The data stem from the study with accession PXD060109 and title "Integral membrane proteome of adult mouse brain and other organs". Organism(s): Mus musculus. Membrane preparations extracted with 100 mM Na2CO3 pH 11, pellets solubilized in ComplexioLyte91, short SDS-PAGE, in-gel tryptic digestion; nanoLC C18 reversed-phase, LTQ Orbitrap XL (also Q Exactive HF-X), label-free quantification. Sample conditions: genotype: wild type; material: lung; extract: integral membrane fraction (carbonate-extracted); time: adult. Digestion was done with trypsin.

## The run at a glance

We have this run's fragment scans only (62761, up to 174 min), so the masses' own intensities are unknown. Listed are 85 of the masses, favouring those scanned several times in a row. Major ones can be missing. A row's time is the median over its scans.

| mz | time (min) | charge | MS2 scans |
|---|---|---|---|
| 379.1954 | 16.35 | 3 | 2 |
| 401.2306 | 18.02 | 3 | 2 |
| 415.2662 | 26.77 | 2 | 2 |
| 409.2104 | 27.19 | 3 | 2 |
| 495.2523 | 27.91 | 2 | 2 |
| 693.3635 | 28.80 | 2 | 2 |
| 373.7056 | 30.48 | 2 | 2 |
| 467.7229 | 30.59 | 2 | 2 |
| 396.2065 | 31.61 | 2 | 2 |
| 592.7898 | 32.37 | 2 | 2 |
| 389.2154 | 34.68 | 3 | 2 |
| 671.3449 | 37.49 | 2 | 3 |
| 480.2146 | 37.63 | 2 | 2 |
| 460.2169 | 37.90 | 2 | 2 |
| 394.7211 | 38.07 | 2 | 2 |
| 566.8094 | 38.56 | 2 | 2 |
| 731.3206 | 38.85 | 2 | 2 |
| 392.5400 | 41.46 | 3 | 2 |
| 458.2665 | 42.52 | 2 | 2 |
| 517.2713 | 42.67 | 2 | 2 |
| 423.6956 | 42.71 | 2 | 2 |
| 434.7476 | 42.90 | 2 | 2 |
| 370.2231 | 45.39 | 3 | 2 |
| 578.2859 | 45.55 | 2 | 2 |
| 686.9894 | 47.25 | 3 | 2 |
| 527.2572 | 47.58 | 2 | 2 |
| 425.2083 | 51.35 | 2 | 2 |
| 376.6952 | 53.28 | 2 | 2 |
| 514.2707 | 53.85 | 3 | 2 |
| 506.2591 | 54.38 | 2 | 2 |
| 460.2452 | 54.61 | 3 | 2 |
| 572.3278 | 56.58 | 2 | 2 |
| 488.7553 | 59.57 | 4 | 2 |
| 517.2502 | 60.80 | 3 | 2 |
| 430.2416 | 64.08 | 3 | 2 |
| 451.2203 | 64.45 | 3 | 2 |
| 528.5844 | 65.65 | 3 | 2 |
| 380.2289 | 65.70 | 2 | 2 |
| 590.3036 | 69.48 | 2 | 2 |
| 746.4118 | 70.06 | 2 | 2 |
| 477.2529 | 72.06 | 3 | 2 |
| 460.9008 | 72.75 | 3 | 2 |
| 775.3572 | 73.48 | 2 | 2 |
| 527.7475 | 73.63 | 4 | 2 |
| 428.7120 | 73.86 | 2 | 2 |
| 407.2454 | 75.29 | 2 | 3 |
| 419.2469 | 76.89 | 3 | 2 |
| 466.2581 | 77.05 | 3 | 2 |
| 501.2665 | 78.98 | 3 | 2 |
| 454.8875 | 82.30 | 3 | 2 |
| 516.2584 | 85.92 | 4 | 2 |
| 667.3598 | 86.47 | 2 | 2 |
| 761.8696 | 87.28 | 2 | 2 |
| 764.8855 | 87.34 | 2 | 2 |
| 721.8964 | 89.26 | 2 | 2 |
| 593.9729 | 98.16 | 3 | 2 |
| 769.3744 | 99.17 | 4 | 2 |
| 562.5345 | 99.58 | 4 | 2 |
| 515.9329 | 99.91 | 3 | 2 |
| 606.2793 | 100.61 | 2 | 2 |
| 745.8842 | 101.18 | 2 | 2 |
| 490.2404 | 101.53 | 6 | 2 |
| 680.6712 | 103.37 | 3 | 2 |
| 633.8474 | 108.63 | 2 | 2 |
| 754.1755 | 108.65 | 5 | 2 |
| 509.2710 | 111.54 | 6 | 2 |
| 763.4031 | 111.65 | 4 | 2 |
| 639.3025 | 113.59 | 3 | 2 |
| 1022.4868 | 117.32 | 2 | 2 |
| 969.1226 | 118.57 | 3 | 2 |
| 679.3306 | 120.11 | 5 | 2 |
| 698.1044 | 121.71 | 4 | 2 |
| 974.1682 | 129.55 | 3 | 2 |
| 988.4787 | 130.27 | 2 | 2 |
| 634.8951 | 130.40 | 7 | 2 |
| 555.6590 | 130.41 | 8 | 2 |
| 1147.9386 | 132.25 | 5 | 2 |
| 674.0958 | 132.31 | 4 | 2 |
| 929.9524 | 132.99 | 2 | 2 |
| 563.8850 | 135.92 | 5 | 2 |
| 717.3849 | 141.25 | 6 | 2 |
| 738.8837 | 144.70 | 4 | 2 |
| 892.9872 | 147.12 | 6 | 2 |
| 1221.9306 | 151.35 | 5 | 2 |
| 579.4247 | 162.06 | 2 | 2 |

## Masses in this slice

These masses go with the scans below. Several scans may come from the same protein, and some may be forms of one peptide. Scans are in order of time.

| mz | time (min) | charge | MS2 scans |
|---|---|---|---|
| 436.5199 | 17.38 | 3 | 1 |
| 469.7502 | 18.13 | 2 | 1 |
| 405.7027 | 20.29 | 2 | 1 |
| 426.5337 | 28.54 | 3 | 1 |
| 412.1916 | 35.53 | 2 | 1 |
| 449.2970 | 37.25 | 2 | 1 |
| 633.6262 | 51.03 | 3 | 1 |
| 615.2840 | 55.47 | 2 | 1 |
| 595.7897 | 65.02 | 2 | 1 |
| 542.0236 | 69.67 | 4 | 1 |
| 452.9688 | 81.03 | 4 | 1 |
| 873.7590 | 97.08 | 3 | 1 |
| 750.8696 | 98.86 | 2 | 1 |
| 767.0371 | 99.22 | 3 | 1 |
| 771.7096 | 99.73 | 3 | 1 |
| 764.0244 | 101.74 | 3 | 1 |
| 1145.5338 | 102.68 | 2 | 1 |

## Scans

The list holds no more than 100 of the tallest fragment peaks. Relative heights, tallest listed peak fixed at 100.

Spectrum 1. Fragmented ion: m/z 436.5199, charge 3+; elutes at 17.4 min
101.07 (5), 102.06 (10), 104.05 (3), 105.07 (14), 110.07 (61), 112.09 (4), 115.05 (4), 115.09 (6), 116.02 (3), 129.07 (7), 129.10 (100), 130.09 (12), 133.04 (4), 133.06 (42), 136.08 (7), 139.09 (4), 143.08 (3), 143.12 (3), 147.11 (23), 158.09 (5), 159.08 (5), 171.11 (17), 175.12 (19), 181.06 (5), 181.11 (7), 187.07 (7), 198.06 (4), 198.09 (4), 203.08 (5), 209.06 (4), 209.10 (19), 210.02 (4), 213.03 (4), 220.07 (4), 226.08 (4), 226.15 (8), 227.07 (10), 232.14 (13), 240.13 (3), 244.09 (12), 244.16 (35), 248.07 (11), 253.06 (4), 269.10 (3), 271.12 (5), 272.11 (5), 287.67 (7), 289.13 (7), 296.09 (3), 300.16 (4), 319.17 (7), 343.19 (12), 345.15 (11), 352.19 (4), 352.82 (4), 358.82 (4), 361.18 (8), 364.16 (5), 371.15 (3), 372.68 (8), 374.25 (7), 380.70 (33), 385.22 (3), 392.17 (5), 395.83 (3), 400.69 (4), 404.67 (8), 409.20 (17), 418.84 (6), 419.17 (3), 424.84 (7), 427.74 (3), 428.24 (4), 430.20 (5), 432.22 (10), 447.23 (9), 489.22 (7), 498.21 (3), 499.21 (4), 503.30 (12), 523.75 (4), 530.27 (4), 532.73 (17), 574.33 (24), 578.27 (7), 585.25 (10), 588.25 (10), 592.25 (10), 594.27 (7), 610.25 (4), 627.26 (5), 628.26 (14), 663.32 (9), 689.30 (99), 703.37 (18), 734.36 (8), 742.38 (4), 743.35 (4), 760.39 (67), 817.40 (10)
Ranking:
- DQSC(cam)KPC(cam)AEGR: 99%
From: Endosome/lysosome-associated apoptosis and autophagy regulator 1 (Elapor1, A2AFS3)
Labelled peaks: 689.30 y6; 175.12 y1; 409.20 y7^2; 532.73 y9^2; 232.14 y2; 244.09 b2; 345.15 y6^2; 592.25 y5; 227.07 b2-NH3; 432.22 y4; 817.40 y7; 102.06 immonium E; 588.25 y10-NH3^2; 361.18 y3; 489.22 y8^2; 158.09 y1-NH3; 101.07 immonium Q; 133.04 immonium C(cam); 112.09 immonium R-NH3; 400.69 y7-NH3^2; 226.08 b2-H2O

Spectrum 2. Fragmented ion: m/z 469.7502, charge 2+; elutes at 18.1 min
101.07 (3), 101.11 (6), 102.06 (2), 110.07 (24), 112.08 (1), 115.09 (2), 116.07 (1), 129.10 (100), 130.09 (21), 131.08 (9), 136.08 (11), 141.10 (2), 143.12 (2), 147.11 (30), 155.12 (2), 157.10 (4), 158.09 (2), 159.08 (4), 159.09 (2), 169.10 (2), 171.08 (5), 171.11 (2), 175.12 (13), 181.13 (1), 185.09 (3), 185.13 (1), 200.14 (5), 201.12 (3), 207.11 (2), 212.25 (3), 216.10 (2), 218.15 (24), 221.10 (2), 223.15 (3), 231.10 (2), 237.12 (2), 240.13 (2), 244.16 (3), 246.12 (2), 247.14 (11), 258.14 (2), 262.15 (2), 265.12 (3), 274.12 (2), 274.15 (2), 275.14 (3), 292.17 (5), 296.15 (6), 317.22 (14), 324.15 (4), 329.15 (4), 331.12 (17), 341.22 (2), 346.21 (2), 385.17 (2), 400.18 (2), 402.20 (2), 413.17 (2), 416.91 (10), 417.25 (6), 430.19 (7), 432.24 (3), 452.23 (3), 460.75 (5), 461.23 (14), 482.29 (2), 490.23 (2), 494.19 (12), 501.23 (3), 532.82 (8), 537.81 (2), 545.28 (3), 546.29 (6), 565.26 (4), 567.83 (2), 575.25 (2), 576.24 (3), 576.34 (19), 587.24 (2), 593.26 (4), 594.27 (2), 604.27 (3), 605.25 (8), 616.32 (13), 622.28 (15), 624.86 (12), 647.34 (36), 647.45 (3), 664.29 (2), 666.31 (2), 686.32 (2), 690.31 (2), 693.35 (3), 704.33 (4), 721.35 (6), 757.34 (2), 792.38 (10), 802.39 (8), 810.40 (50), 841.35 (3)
Ranking:
- KYTNDVAK: 99%
From: Endosome/lysosome-associated apoptosis and autophagy regulator 1 (Elapor1, A2AFS3)
Labelled peaks: 129.10 y1-H2O; 810.40 y7; 647.34 y6; 147.11 y1; 218.15 y2; 130.09 y1-NH3; 331.12 int. TND; 622.28 b5; 461.23 prec-NH3^2; 317.22 y3; 494.19 int. YTND; 136.08 immonium Y; 792.38 b7; 605.25 b5-NH3; 430.19 int. TNDV; 546.29 y5; 101.11 a1; 721.35 b6; 292.17 b2; 200.14 y2-H2O; 460.75 prec-H2O^2; 329.15 int. NDV; 704.33 b6-NH3; 201.12 y2-NH3; 432.24 y4; 604.27 b5-H2O; 275.14 b2-NH3; 274.15 b2-H2O; 400.18 int. NDVA; 490.23 b4-NH3

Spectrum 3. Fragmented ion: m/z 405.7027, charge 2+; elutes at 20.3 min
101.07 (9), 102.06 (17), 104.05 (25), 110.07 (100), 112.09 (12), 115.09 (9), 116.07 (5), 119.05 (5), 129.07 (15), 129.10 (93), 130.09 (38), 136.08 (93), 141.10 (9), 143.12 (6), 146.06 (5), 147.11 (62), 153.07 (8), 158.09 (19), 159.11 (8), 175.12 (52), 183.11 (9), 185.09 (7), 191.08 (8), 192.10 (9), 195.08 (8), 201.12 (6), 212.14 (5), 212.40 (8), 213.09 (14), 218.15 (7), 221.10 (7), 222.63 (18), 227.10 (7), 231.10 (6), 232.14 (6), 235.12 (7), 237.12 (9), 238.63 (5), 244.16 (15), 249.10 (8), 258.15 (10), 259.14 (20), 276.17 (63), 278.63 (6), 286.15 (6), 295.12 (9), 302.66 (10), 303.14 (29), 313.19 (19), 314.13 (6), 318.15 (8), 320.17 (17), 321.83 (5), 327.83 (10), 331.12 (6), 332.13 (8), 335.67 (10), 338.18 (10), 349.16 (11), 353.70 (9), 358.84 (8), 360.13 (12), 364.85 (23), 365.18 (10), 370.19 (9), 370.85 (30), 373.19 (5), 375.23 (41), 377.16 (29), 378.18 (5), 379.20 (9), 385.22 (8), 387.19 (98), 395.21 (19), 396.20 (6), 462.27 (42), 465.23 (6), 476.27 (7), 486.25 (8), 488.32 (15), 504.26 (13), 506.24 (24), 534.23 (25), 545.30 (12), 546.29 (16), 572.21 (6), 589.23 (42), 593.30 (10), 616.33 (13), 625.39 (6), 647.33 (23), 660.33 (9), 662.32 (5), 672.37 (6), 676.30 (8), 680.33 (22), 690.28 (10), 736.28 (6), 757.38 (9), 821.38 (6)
Relative to scan 2, this peptide measures about 128.10 Da lighter. The peaks in common include that scan's y1, y2, y5 and y6.
Ranking:
- YTNDVAK: 90%
From: Endosome/lysosome-associated apoptosis and autophagy regulator 1 (Elapor1, A2AFS3)
Labelled peaks: 129.10 y1-H2O; 136.08 immonium Y; 147.11 y1; 130.09 y1-NH3; 647.33 y6; 546.29 y5; 237.12 a2; 218.15 y2; 201.12 y2-NH3

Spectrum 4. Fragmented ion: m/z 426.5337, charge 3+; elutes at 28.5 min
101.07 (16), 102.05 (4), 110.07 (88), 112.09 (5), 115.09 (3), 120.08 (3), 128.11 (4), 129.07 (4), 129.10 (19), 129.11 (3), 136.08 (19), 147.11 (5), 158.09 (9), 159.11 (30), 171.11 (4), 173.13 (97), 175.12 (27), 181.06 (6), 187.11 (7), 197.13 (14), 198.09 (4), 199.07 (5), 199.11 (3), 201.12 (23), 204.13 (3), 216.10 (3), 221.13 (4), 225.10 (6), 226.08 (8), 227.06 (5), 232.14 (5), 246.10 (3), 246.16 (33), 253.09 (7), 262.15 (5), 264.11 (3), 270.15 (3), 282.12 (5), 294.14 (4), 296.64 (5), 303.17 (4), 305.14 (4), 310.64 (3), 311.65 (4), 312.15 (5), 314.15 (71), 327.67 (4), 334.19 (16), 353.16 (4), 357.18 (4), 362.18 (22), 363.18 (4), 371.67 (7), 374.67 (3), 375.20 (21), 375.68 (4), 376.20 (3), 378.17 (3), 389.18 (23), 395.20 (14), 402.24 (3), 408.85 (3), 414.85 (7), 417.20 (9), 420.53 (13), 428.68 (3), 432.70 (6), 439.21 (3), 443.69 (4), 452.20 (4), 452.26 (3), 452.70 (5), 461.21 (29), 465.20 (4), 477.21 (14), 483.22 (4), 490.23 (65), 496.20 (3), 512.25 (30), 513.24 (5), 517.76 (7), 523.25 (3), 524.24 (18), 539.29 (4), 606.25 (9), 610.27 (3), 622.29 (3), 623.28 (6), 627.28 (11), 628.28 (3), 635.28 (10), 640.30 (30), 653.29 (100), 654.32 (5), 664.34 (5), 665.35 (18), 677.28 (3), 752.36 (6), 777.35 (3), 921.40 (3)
Ranking:
- QDIGSHQSYSR: 99%
From: Hematopoietic progenitor cell antigen CD34 (Cd34, Q64314)
Labelled peaks: 110.07 immonium H; 512.25 y4; 640.30 y5; 461.21 y8^2; 175.12 y1; 389.18 y6^2; 136.08 immonium Y; 101.07 a1; 395.20 int. IGSH; 420.53 prec-H2O^3; 158.09 y1-NH3; 226.08 b2-H2O; 517.76 y9^2; 623.28 y5-NH3; 432.70 y7^2; 227.06 b2-NH3; 452.70 y8-NH3^2; 282.12 int. GSH; 262.15 y2; 112.09 immonium R-NH3; 357.18 b3; 311.65 y5-H2O^2; 452.20 y8-H2O^2; 483.22 b5-H2O; 921.40 y8; 310.64 b6-H2O^2; 622.29 y5-H2O; 264.11 int. GSH-H2O; 374.67 b7-H2O^2; 777.35 y6; 216.10 a2; 129.11 immonium R

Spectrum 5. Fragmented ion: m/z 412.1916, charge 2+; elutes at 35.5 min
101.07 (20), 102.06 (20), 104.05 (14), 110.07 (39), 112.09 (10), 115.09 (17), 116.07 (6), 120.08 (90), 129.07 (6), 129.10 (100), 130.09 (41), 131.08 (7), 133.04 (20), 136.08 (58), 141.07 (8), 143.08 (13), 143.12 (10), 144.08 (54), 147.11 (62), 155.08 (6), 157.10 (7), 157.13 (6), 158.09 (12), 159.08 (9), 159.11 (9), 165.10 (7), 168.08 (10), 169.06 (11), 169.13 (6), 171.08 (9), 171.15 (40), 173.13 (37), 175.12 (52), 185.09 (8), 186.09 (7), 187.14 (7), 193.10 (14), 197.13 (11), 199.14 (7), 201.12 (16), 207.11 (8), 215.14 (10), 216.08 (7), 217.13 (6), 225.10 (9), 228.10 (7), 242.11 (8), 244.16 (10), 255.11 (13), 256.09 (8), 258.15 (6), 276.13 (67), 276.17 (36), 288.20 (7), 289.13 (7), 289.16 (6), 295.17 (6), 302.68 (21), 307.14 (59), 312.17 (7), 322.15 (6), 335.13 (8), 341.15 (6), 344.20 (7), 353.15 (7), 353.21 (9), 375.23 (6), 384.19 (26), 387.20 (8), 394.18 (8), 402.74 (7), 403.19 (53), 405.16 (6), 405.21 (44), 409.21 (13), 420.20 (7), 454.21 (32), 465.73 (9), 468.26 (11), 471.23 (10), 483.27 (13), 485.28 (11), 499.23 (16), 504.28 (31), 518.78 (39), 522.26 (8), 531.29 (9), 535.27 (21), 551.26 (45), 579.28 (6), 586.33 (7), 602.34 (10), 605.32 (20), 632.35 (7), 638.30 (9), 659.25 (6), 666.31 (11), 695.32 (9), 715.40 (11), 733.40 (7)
Ranking:
- QGSPFC(cam)K: 99%
From: Endosome/lysosome-associated apoptosis and autophagy regulator 1 (Elapor1, A2AFS3)
Labelled peaks: 129.10 y1-H2O; 120.08 immonium F; 276.13 y4^2; 147.11 y1; 307.14 y2; 403.19 prec-H2O^2; 551.26 y4; 130.09 y1-NH3; 454.21 y3; 101.07 a1; 133.04 immonium C(cam); 499.23 b5-H2O; 255.11 b3-H2O; 158.09 a2; 169.06 b2-NH3; 168.08 b2-H2O; 638.30 y5; 695.32 y6; 242.11 int. GSP; 256.09 b3-NH3; 353.15 b4-NH3; 186.09 b2; 405.16 int. PFC(cam)

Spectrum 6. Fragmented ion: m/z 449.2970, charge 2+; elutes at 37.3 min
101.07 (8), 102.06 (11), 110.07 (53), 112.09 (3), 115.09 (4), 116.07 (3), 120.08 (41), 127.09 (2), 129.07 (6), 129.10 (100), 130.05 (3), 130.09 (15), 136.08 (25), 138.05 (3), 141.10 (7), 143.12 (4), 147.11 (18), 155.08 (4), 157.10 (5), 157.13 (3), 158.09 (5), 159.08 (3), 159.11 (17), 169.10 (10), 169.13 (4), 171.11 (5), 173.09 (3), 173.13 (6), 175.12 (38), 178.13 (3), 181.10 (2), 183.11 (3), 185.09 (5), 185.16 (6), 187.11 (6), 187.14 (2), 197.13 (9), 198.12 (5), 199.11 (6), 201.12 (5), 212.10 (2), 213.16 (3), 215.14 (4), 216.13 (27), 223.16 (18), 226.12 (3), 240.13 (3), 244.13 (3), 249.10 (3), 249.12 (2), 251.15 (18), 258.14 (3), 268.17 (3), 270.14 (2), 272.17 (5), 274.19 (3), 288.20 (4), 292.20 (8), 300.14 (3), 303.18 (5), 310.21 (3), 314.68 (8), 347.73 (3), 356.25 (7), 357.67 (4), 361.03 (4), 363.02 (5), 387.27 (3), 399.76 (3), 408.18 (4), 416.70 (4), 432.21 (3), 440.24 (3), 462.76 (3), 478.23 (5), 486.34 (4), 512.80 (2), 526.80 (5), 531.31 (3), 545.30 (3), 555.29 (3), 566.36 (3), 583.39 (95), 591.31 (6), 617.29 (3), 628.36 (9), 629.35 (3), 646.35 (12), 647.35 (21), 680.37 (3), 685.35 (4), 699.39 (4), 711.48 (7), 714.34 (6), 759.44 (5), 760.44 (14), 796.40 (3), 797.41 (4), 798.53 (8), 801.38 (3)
Ranking:
- VSKPVLVR: 99%
From: Endosome/lysosome-associated apoptosis and autophagy regulator 1 (Elapor1, A2AFS3)
Labelled peaks: 583.39 y5; 175.12 y1; 159.11 a2; 169.10 b2-H2O; 292.20 y5^2; 798.53 y7; 356.25 y6^2; 711.48 y6; 187.11 b2; 158.09 y1-NH3; 486.34 y4; 112.09 immonium R-NH3; 399.76 y7^2; 566.36 y5-NH3; 310.21 int. PVL; 387.27 y3; 347.73 y6-NH3^2; 274.19 y2

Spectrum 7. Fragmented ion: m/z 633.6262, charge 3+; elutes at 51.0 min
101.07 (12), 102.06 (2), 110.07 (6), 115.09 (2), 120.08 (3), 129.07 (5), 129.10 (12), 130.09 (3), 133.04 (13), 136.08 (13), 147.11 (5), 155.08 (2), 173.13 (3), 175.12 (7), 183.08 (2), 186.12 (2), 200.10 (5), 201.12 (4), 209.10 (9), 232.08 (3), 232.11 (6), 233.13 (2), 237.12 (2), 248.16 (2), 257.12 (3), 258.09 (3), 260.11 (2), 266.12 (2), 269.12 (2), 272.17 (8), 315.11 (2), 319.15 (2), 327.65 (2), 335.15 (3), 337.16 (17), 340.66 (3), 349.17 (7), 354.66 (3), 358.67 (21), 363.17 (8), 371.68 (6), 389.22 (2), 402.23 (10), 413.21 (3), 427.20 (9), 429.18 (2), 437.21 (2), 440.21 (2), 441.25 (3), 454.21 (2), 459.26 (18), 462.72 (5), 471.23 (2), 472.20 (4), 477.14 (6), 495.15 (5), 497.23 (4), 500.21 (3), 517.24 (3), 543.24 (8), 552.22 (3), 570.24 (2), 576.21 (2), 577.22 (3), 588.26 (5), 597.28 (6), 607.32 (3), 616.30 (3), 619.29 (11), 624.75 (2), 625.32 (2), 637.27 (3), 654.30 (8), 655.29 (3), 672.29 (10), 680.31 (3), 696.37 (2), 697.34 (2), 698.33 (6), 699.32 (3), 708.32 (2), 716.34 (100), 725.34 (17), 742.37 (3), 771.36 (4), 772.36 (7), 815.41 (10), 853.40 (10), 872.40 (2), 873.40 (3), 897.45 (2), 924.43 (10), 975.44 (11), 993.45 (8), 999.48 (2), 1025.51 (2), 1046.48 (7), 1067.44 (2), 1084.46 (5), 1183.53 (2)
Ranking:
- AHQPYGAQAC(cam)VPC(cam)GPGTK: 99%
From: Endosome/lysosome-associated apoptosis and autophagy regulator 1 (Elapor1, A2AFS3)
Labelled peaks: 716.34 y7; 358.67 y7^2; 459.26 y5; 725.34 b7; 337.16 b3; 136.08 immonium Y; 133.04 immonium C(cam); 129.10 y1-H2O; 101.07 immonium Q; 619.29 y6; 975.44 y9; 924.43 b9; 853.40 b8; 815.41 y8; 402.23 y4; 427.20 b8^2; 209.10 b2; 654.30 b6; 363.17 b7^2; 1046.48 y10; 698.33 y7-H2O; 597.28 b5; 232.11 int. C(cam)V-CO; 110.07 immonium H; 1084.46 b10; 129.07 int. GA; 462.72 b9^2; 147.11 y1; 200.10 int. AQ; 257.12 int. GAQ; 232.08 int. AC(cam); 258.09 int. PC(cam); 130.09 y1-NH3; 441.25 y5-H2O; 517.24 int. PYGAQ; 354.66 b7-NH3^2; 637.27 b6-NH3; 319.15 b3-H2O; 570.24 int. PC(cam)GPGT; 155.08 int. GP; 315.11 int. PC(cam)G; 454.21 b9-NH3^2; 248.16 y2; 708.32 b7-NH3; 1183.53 b11; 260.11 int. C(cam)V; 266.12 int. HQ; 327.65 b6^2; 1067.44 b10-NH3; 697.34 a7

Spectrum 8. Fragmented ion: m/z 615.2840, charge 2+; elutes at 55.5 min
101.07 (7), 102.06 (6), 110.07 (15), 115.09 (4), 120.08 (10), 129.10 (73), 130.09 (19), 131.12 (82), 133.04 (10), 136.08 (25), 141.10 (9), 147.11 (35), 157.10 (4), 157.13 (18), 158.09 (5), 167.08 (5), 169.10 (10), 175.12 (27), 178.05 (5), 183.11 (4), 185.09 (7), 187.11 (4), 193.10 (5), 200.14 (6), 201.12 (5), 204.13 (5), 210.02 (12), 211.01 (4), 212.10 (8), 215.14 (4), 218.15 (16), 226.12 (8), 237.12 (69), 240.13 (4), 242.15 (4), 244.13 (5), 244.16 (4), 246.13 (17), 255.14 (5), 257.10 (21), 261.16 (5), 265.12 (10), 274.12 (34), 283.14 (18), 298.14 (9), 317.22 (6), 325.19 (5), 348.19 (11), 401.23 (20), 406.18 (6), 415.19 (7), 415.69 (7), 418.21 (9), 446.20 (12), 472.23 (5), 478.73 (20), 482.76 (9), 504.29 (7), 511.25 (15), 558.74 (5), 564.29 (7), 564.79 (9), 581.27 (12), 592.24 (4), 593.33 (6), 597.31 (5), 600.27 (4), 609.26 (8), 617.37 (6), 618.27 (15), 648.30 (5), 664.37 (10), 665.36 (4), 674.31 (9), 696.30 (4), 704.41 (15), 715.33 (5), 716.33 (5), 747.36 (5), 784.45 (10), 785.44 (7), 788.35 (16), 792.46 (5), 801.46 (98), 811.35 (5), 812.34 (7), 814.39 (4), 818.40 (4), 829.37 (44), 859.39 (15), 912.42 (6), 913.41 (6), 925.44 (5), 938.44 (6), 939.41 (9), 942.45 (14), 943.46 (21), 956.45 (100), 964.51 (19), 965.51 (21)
Ranking:
- LC(cam)PANYYSNK: 99%
From: Endosome/lysosome-associated apoptosis and autophagy regulator 1 (Elapor1, A2AFS3)
Labelled peaks: 956.45 y8; 129.10 y1-H2O; 147.11 y1; 274.12 b2; 136.08 immonium Y; 478.73 y8^2; 130.09 y1-NH3; 283.14 int. PAN; 246.13 a2; 788.35 y6; 511.25 y4; 859.39 y7; 446.20 int. PANY; 133.04 immonium C(cam); 674.31 y5; 939.41 y8-NH3; 609.26 int. PANYY; 938.44 y8-H2O; 261.16 y2; 558.74 y9^2; 244.13 y2-NH3; 696.30 int. PANYYS
Looks chimeric with: TYGDKAFEVAK/2 at m/z 614.82, with 218.15 y2; 265.12 b2; 317.22 y3; 593.33 y5; 664.37 y6; 792.46 y7; 964.51 y9

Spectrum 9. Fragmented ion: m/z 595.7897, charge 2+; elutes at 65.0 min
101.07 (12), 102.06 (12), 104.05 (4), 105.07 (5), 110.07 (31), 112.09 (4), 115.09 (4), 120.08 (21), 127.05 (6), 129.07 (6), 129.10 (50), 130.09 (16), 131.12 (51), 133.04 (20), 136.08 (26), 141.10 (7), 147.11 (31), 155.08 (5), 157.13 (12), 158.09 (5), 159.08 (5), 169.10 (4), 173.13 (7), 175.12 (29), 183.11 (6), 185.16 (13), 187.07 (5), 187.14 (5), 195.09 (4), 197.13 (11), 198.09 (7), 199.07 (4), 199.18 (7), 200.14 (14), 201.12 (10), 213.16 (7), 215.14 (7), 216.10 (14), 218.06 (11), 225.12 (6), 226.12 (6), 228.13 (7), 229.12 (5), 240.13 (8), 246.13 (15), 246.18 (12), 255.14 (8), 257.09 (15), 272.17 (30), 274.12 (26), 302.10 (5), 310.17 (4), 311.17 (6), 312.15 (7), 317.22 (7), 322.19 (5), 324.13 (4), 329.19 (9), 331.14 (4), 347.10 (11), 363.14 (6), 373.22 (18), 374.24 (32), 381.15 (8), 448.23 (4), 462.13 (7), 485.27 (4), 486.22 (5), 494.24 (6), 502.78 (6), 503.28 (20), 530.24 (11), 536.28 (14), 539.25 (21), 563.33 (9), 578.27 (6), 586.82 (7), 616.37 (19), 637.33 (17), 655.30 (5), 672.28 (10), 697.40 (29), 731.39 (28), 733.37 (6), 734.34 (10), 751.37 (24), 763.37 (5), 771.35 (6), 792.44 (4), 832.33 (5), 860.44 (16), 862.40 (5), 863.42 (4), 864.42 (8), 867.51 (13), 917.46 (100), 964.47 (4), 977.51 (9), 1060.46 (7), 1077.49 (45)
Ranking:
- IC(cam)GEDLEGAVK: 99%
From: Endosome/lysosome-associated apoptosis and autophagy regulator 1 (Elapor1, A2AFS3)
Labelled peaks: 917.46 y9; 129.10 y1-H2O; 1077.49 y10; 374.24 y4; 147.11 y1; 731.39 y7; 274.12 b2; 539.25 y10^2; 503.28 y5; 133.04 immonium C(cam); 616.37 y6; 130.09 y1-NH3; 860.44 y8; 246.13 a2; 246.18 y2; 102.06 immonium E; 347.10 int. C(cam)GE; 530.24 y10-H2O^2; 228.13 int. GAV; 317.22 y3; 1060.46 y10-NH3; 462.13 int. C(cam)GED; 302.10 int. GED; 331.14 b3; 485.27 y5-H2O

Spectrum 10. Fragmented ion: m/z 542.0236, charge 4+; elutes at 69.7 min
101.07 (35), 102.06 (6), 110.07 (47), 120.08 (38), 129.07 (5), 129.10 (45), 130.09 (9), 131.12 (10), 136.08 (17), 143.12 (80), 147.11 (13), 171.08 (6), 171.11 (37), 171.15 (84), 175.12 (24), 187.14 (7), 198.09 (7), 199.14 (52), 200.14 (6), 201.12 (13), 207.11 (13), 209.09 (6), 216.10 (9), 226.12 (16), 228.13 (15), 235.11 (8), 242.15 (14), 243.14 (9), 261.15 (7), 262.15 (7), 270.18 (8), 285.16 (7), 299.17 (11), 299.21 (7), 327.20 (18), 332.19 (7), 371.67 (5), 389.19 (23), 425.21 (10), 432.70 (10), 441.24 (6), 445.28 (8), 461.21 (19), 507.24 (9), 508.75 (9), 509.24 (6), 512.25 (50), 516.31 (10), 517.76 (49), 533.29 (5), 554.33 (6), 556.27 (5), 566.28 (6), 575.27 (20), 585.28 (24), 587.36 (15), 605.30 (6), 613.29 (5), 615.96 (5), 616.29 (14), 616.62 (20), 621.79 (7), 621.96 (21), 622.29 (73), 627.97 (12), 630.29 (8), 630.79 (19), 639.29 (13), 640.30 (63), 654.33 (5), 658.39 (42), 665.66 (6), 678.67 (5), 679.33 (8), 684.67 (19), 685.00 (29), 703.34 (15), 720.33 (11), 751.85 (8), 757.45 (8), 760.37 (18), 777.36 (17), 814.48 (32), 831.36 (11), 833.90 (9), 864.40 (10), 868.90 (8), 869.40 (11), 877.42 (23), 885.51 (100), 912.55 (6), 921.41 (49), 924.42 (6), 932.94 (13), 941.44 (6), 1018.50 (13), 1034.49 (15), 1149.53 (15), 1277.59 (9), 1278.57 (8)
Relative to scan 4, the neutral mass is about 887.49 Da heavier. Shared peaks include that scan's y4, y5, y6, y6^2, y7^2, y8, y8^2 and y9^2.
Ranking:
- LGIQSFNKQDIGSHQSYSR: 99%
From: Hematopoietic progenitor cell antigen CD34 (Cd34, Q64314)
Labelled peaks: 143.12 a2; 622.29 y5-H2O; 640.30 y5; 512.25 y4; 921.41 y8; 517.76 y9^2; 110.07 immonium H; 120.08 immonium F; 171.11 b2; 101.07 immonium Q; 685.00 y18^3 iso1; 175.12 y1; 585.28 y15^3; 877.42 y15^2; 389.19 y6^2; 575.27 y10^2; 461.21 y8^2; 630.79 y11-NH3^2; 684.67 y18^3; 760.37 y13^2; 136.08 immonium Y; 777.36 y6; 1034.49 y9; 703.34 y12^2; 1149.53 y10; 242.15 int. IQ; 207.11 int. SF-CO; 932.94 y16-NH3^2; 639.29 y11^2; 627.97 y16^3; 299.17 int. GIQ; 869.40 y15-NH3^2 iso1; 432.70 y7^2; 425.21 y3; 864.40 y7; 833.90 y14^2; 216.10 int. QS; 243.14 int. NK; 508.75 y9-H2O^2; 507.24 y13^3; 1277.59 y11; 630.29 y11-H2O^2; 868.90 y15-NH3^2; 751.85 y13-NH3^2; 235.11 int. SF; 262.15 y2; 198.09 int. QS-H2O; 665.66 y17^3; 509.24 y9-NH3^2; 941.44 y16^2; 556.27 y14^3

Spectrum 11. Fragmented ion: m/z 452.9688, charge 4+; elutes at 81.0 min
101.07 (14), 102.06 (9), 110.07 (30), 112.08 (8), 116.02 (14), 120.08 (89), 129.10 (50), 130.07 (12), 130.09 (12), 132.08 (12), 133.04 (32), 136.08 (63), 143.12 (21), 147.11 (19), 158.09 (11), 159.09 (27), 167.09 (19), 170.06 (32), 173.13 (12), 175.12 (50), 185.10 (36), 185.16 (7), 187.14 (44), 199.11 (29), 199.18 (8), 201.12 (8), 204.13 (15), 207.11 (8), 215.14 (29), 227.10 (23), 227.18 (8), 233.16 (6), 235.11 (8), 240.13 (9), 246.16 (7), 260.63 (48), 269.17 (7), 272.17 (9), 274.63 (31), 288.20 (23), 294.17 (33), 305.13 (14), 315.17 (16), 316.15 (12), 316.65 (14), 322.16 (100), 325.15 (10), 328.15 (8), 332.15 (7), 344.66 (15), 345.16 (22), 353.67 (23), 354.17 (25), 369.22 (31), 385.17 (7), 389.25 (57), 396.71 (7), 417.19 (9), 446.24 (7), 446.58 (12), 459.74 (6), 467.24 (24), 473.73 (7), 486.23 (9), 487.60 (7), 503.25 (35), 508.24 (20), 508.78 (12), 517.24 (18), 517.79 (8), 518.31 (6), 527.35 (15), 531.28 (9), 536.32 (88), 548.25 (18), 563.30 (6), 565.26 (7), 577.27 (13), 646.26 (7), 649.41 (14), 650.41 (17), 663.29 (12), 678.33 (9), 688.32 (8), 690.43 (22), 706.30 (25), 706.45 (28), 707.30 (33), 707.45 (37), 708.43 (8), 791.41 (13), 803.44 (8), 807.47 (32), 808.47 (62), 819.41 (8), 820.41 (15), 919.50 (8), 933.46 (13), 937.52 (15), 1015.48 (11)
Ranking:
- YFHHFTLSLC(cam)GNQGK: 99%
From: Endosome/lysosome-associated apoptosis and autophagy regulator 1 (Elapor1, A2AFS3)
Labelled peaks: 120.08 immonium F; 136.08 immonium Y; 129.10 y1-H2O; 503.25 y5; 133.04 immonium C(cam); 110.07 immonium H; 345.16 b8^3; 508.24 b8-H2O^2; 147.11 y1; 517.24 b8^2; 315.17 y3-NH3; 204.13 y2; 101.07 immonium Q; 130.09 y1-NH3; 663.29 y6; 1015.48 b8-H2O; 417.19 b6^2; 486.23 y5-NH3; 646.26 y6-NH3; 332.15 y6^2; 473.73 b7^2; 446.24 y4

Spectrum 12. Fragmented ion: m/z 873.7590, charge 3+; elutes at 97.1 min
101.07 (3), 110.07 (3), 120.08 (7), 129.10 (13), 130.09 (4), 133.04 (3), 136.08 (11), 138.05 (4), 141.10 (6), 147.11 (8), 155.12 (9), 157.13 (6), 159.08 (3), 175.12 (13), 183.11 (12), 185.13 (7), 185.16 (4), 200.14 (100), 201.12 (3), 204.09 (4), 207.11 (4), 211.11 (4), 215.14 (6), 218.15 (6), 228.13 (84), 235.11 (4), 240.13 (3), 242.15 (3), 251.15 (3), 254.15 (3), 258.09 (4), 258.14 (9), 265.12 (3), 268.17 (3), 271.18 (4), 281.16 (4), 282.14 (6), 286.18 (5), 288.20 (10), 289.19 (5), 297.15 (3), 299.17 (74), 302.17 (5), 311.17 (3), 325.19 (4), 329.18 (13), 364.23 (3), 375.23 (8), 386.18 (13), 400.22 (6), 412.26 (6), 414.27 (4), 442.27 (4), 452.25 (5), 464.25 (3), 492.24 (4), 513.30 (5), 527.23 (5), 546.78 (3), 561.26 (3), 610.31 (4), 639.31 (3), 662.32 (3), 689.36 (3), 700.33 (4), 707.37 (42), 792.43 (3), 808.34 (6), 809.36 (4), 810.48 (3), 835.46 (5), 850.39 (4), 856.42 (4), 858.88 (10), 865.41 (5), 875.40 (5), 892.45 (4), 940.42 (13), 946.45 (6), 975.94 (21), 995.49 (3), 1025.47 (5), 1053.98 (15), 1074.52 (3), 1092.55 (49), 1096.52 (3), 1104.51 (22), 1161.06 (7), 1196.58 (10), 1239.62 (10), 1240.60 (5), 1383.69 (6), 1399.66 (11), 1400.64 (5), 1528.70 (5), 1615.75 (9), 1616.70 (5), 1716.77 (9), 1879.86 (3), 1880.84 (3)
Ranking:
- NIAITGVAYTSEC(cam)FPC(cam)KPGTYAAK: 99%
From: Endosome/lysosome-associated apoptosis and autophagy regulator 1 (Elapor1, A2AFS3)
Labelled peaks: 200.14 a2; 228.13 b2; 299.17 b3; 1092.55 y10; 707.37 y7; 1104.51 y20^2; 975.94 y17^2; 1053.98 y19^2; 386.18 int. PC(cam)K; 129.10 y1-H2O; 940.42 y16^2; 329.18 int. TGVA; 1399.66 y12; 136.08 immonium Y; 1196.58 y22^2; 858.88 y15^2; 1239.62 y11; 258.14 int. TGV; 1716.77 y15; 1615.75 y14; 147.11 y1; 1161.06 y21^2; 185.13 int. IA; 120.08 immonium F; 157.13 int. IA-CO; 412.26 b4; 215.14 int. IT; 218.15 y2; 282.14 b3-NH3; 835.46 y8; 289.19 y3; 513.30 b5; 286.18 int. AIT; 452.25 y4; 1528.70 y13; 1025.47 y18^2; 211.11 b2-NH3; 610.31 y6; 207.11 int. AY-CO; 271.18 a3; 130.09 y1-NH3; 281.16 b3-H2O; 850.39 y15-NH3^2; 235.11 int. AY; 700.33 y12^2; 258.09 int. PC(cam); 240.13 int. TGV-H2O; 995.49 y9; 1879.86 y16; 201.12 y2-NH3; 546.78 y10^2; 159.08 int. TG; 689.36 y7-H2O; 1074.52 y10-H2O; 265.12 int. YT; 561.26 int. PGTYAA; 133.04 immonium C(cam); 297.15 y6-NH3^2; 268.17 int. AIT-H2O

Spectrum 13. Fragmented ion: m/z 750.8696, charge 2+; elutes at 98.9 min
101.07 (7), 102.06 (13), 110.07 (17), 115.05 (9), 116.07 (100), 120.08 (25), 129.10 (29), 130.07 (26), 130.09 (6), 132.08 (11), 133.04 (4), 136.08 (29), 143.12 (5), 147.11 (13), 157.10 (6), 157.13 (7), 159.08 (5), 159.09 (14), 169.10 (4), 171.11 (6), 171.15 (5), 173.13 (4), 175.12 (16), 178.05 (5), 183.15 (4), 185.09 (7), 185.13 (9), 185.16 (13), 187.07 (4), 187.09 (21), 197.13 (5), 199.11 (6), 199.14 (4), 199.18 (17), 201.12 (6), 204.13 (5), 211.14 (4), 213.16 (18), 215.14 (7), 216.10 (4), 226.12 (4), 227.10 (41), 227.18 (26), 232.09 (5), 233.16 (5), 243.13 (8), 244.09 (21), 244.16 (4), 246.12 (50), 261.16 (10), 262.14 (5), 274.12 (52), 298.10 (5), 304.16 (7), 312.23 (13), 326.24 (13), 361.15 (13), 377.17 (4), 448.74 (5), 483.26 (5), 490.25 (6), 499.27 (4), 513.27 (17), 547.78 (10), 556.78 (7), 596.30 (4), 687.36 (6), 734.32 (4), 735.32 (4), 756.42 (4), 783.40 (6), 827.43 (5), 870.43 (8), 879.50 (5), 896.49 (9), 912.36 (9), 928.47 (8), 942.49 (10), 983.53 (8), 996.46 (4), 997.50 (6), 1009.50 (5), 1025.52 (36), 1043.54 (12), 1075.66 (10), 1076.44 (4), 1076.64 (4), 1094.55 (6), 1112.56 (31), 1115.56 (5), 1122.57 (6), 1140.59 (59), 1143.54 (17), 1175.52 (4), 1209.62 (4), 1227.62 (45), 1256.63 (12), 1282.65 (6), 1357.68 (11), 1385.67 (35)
Ranking:
- SWSPTGERLELEP: 99%
From: a variant or close relative of Hematopoietic progenitor cell antigen CD34 (Cd34, Q64314)
Labelled peaks: 116.07 y1; 1140.59 y10; 274.12 b2; 246.12 a2; 1227.62 y11; 227.10 y2-H2O; 1025.52 y9-H2O; 1385.67 b12; 1143.54 b10; 513.27 y9-H2O^2; 159.09 immonium W; 102.06 immonium E; 361.15 b3; 1043.54 y9; 1256.63 b11; 1357.68 a12; 942.49 y8; 243.13 int. LE; 185.09 int. SP; 215.14 int. LE-CO; 171.11 int. PT-CO; 1122.57 y10-H2O; 199.11 int. PT; 157.10 int. SP-CO; 159.08 int. TG; 756.42 y6; 187.07 int. GE

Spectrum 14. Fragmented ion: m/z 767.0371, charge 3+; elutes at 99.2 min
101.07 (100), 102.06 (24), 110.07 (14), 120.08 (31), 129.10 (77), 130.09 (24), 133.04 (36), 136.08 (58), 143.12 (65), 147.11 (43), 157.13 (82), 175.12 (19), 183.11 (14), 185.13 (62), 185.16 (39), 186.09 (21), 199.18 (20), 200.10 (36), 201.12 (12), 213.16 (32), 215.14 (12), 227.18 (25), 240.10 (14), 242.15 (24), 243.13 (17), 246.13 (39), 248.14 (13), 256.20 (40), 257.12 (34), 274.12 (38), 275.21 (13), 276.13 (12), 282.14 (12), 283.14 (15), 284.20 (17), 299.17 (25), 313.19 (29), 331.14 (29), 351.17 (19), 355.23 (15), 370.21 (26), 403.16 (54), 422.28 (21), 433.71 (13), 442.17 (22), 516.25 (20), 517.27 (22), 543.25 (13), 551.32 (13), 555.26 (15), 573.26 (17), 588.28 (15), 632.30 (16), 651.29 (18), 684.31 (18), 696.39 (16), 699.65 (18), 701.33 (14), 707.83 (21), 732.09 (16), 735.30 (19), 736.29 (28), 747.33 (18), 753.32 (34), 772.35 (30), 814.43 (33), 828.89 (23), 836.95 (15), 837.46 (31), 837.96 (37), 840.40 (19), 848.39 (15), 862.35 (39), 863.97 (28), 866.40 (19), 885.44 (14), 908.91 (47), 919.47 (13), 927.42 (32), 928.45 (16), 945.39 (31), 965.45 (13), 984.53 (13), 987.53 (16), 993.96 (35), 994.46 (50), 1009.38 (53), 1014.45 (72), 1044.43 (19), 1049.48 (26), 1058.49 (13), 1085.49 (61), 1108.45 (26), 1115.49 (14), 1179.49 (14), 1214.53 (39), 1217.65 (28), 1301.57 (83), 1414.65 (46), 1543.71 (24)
Ranking:
- LAQGIC(cam)LELSEASSC(cam)EEFKK: 99%
From: Hematopoietic progenitor cell antigen CD34 (Cd34, Q64314)
Labelled peaks: 101.07 immonium Q; 1301.57 y11; 157.13 a2; 129.10 y1-H2O; 1014.45 y8; 185.13 b2; 1085.49 y9; 403.16 int. C(cam)LE; 908.91 y15^2; 1414.65 y12; 147.11 y1; 1214.53 y10; 133.04 immonium C(cam); 993.96 y17^2; 257.12 int. AQG; 927.42 y7; 120.08 immonium F; 772.35 y13^2; 313.19 b3; 331.14 int. GIC(cam); 1049.48 y18-NH3^2; 370.21 b4; 299.17 int. QGI; 1543.71 y13; 130.09 y1-NH3; 102.06 immonium E; 828.89 y14^2; 422.28 y3; 707.83 y12^2; 516.25 int. IC(cam)LE; 840.40 y6; 651.29 y11^2; 885.44 b8; 965.45 y16^2; 551.32 y4; 543.25 y9^2; 275.21 y2
Looks chimeric with: QFYDQALQQAVM(ox)DDDANNAK/3 at m/z 767.67, with 276.13 b2; 517.27 y5; 632.30 y6; 747.33 y7; 753.32 b6; 862.35 y8; 866.40 b7; 994.46 b8; 1108.45 y10; 1179.49 y11

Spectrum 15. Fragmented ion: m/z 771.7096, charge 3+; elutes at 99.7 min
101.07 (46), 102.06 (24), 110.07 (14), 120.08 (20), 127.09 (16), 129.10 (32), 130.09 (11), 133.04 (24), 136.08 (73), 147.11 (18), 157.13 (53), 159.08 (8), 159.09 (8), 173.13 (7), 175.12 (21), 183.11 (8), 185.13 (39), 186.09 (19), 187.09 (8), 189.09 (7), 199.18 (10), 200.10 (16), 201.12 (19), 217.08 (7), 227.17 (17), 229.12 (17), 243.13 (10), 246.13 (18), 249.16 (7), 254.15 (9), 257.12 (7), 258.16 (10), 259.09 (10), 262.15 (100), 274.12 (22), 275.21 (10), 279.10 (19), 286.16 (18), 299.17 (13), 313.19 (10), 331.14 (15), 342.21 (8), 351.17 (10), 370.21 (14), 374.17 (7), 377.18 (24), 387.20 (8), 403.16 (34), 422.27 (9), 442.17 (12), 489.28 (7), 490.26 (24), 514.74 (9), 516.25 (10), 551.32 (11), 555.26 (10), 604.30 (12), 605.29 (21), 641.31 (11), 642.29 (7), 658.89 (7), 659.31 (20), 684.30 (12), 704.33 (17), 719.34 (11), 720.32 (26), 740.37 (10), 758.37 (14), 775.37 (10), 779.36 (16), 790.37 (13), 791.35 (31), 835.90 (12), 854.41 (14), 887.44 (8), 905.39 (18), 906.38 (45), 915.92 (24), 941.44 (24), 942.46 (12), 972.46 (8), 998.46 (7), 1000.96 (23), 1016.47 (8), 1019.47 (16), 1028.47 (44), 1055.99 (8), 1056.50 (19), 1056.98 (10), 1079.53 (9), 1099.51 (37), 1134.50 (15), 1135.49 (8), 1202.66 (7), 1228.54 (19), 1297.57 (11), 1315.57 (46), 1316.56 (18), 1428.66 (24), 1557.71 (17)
Against scan 14, this peptide measures about 14.02 Da heavier. Recurring here: scan 14's b2, b3, b4, y1, y2, y3 and y4. Moved by the same mass: scan 14's y6 to 854.41, y7 to 941.44, y8 to 1028.47, y9 to 1099.51, y10 to 1228.54.
Ranking:
- LAQGIC(cam)LELSEASSC(pam)EEFKK: 75%
From: Hematopoietic progenitor cell antigen CD34 (Cd34, Q64314), if the peptide is right
Labelled peaks: 157.13 a2; 101.07 immonium Q; 1315.57 y11; 1028.47 y8; 185.13 b2; 1099.51 y9; 403.16 int. C(cam)LE; 129.10 y1-H2O; 133.04 immonium C(cam); 915.92 y15^2; 941.44 y7; 102.06 immonium E; 1428.66 y12; 1000.96 y17^2; 120.08 immonium F; 1056.50 y18-H2O^2 iso1; 1228.54 y10; 147.11 y1; 1557.71 y13; 779.36 y13^2; 331.14 int. GIC(cam); 370.21 b4; 854.41 y6; 299.17 int. QGI; 835.90 y14^2; 551.32 y4; 130.09 y1-NH3; 1297.57 y11-H2O; 516.25 int. IC(cam)LE; 275.21 y2; 313.19 b3; 422.27 y3; 514.74 y8^2; 972.46 y16^2; 342.21 a4; 1055.99 y18-H2O^2; 257.12 int. AQG

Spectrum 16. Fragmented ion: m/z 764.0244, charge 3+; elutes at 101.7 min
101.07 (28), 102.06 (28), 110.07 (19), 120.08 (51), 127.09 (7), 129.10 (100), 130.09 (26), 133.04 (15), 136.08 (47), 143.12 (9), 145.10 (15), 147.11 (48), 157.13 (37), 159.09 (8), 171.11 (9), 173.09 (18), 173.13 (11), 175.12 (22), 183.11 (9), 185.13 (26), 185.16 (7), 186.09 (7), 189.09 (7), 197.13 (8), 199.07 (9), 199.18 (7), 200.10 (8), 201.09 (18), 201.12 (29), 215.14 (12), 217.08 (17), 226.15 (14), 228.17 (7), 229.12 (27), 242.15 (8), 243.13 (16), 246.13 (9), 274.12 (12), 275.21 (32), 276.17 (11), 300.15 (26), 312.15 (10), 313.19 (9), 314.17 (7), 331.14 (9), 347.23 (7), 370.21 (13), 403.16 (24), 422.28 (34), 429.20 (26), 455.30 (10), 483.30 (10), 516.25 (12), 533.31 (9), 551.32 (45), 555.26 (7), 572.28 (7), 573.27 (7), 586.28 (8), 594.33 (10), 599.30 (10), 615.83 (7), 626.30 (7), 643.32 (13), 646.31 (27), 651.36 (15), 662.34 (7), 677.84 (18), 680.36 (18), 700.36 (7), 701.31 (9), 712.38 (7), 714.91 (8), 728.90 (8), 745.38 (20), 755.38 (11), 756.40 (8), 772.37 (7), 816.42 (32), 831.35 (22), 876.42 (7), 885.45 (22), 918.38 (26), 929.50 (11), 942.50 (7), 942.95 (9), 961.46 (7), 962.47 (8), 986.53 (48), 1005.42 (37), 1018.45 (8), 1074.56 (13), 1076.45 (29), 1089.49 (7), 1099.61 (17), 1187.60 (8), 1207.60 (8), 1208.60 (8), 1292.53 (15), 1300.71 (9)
Relative to scan 14, this peptide measures about 9.04 Da lighter. Recurring here: that scan's b2, b3, b4, b8, y1, y2, y3 and y4. Moved by the same mass: that scan's y6 to 831.35, y7 to 918.38, y8 to 1005.42, y9 to 1076.45, y11 to 1292.53.
Ranking:
- LAQGIC(cam)LELSEASSC(triox)EEFKK: 90%
From: Hematopoietic progenitor cell antigen CD34 (Cd34, Q64314)
Labelled peaks: 129.10 y1-H2O; 120.08 immonium F; 147.11 y1; 551.32 y4; 1005.42 y8; 157.13 a2; 422.28 y3; 275.21 y2; 1076.45 y9; 102.06 immonium E; 101.07 immonium Q; 130.09 y1-NH3; 918.38 y7; 185.13 b2; 403.16 int. C(cam)LE; 885.45 b8; 831.35 y6; 680.36 y5; 133.04 immonium C(cam); 1292.53 y11; 370.21 b4; 643.32 b6; 516.25 int. IC(cam)LE; 483.30 b5; 455.30 a5; 313.19 b3; 533.31 y4-H2O; 331.14 int. GIC(cam); 756.40 b7; 626.30 b6-NH3

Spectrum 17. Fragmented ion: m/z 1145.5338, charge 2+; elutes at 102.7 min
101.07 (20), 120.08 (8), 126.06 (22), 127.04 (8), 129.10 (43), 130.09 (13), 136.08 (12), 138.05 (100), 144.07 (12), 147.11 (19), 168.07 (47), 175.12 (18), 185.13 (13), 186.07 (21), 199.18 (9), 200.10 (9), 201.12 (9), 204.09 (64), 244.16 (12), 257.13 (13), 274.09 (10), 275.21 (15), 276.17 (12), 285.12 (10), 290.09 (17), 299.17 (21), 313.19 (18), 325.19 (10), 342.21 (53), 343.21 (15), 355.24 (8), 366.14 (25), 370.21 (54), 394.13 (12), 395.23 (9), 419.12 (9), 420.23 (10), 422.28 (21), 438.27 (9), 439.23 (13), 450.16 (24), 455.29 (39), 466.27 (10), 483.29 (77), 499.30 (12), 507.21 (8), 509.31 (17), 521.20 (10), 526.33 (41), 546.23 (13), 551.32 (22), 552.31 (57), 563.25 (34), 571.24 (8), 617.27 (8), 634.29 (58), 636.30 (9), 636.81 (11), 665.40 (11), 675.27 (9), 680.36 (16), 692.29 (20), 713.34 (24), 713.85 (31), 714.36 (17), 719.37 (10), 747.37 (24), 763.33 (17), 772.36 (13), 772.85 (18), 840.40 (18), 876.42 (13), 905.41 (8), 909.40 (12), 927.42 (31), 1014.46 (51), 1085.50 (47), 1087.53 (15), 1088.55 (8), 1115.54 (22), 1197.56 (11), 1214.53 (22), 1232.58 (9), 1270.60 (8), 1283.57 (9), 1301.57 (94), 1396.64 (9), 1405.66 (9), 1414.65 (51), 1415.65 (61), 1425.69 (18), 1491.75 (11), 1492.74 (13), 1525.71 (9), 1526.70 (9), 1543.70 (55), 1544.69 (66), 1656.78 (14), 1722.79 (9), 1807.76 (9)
The same neutral mass as scan 16, at another charge. A modification may sit on another residue here, which would move the fragments between the two sites. The peaks in common include that scan's b3, b4, b5, y1, y2, y3, y4 and y5.
Ranking:
- LAQGIC(triox)LELSEASSC(cam)EEFKK: 90%
From: Hematopoietic progenitor cell antigen CD34 (Cd34, Q64314)
Labelled peaks: 1301.57 y11; 483.29 b5; 1415.65 y12 iso1; 634.29 b6; 1543.70 y13; 370.21 b4; 1414.65 y12; 1014.46 y8; 1085.50 y9; 129.10 y1-H2O; 455.29 a5; 927.42 y7; 450.16 int. QGIC(triox); 747.37 b7; 1214.53 y10; 551.32 y4; 299.17 int. QGI; 422.28 y3; 101.07 immonium Q; 147.11 y1; 313.19 b3; 772.85 y13^2 iso1; 840.40 y6; 763.33 y13-H2O^2; 680.36 y5; 275.21 y2; 1656.78 y14; 772.36 y13^2; 185.13 b2; 876.42 b8; 257.13 int. AQG; 130.09 y1-NH3; 394.13 int. C(triox)LE; 909.40 y7-H2O; 466.27 b5-NH3; 1283.57 y11-H2O; 1807.76 y15; 419.12 int. C(cam)EE; 1396.64 y12-H2O; 507.21 int. IC(triox)LE; 617.27 b6-NH3; 120.08 immonium F

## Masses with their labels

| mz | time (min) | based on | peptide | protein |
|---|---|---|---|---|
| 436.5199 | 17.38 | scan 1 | DQSC(cam)KPC(cam)AEGR | Elapor1 |
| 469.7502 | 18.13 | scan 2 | KYTNDVAK | Elapor1 |
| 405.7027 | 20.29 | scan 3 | YTNDVAK | Elapor1 |
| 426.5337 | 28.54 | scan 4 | QDIGSHQSYSR | Cd34 |
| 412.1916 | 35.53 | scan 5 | QGSPFC(cam)K | Elapor1 |
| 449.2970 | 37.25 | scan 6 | VSKPVLVR | Elapor1 |
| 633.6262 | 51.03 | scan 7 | AHQPYGAQAC(cam)VPC(cam)GPGTK | Elapor1 |
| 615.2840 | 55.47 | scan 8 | LC(cam)PANYYSNK | Elapor1 |
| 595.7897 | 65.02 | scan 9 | IC(cam)GEDLEGAVK | Elapor1 |
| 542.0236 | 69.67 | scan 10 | LGIQSFNKQDIGSHQSYSR | Cd34 |
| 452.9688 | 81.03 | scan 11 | YFHHFTLSLC(cam)GNQGK | Elapor1 |
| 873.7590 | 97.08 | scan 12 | NIAITGVAYTSEC(cam)FPC(cam)KPGTYAAK | Elapor1 |
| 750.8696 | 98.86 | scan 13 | SWSPTGERLELEP | a variant or close relative of Cd34 |
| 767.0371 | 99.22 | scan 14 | LAQGIC(cam)LELSEASSC(cam)EEFKK | Cd34 |
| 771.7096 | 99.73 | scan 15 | LAQGIC(cam)LELSEASSC(pam)EEFKK (uncertain) | Cd34, if the peptide is right |
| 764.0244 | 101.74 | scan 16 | LAQGIC(cam)LELSEASSC(triox)EEFKK | Cd34 |
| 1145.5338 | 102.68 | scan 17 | LAQGIC(triox)LELSEASSC(cam)EEFKK | Cd34 |

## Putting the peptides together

- Scans 1, 2, 3, 5, 6, 7, 8, 9, 11 and 12: 10 peptides of Endosome/lysosome-associated apoptosis and autophagy regulator 1 (Elapor1, A2AFS3). These scans cover residues 105-115, 251-299, 355-365, 560-567, 625-642 and 691-705 of its 1009 residues.
- Scans 4, 10, 13, 14, 16 and 17: 4 peptides of Hematopoietic progenitor cell antigen CD34 (Cd34, Q64314) or of its close relatives. Scan 15 may belong here too.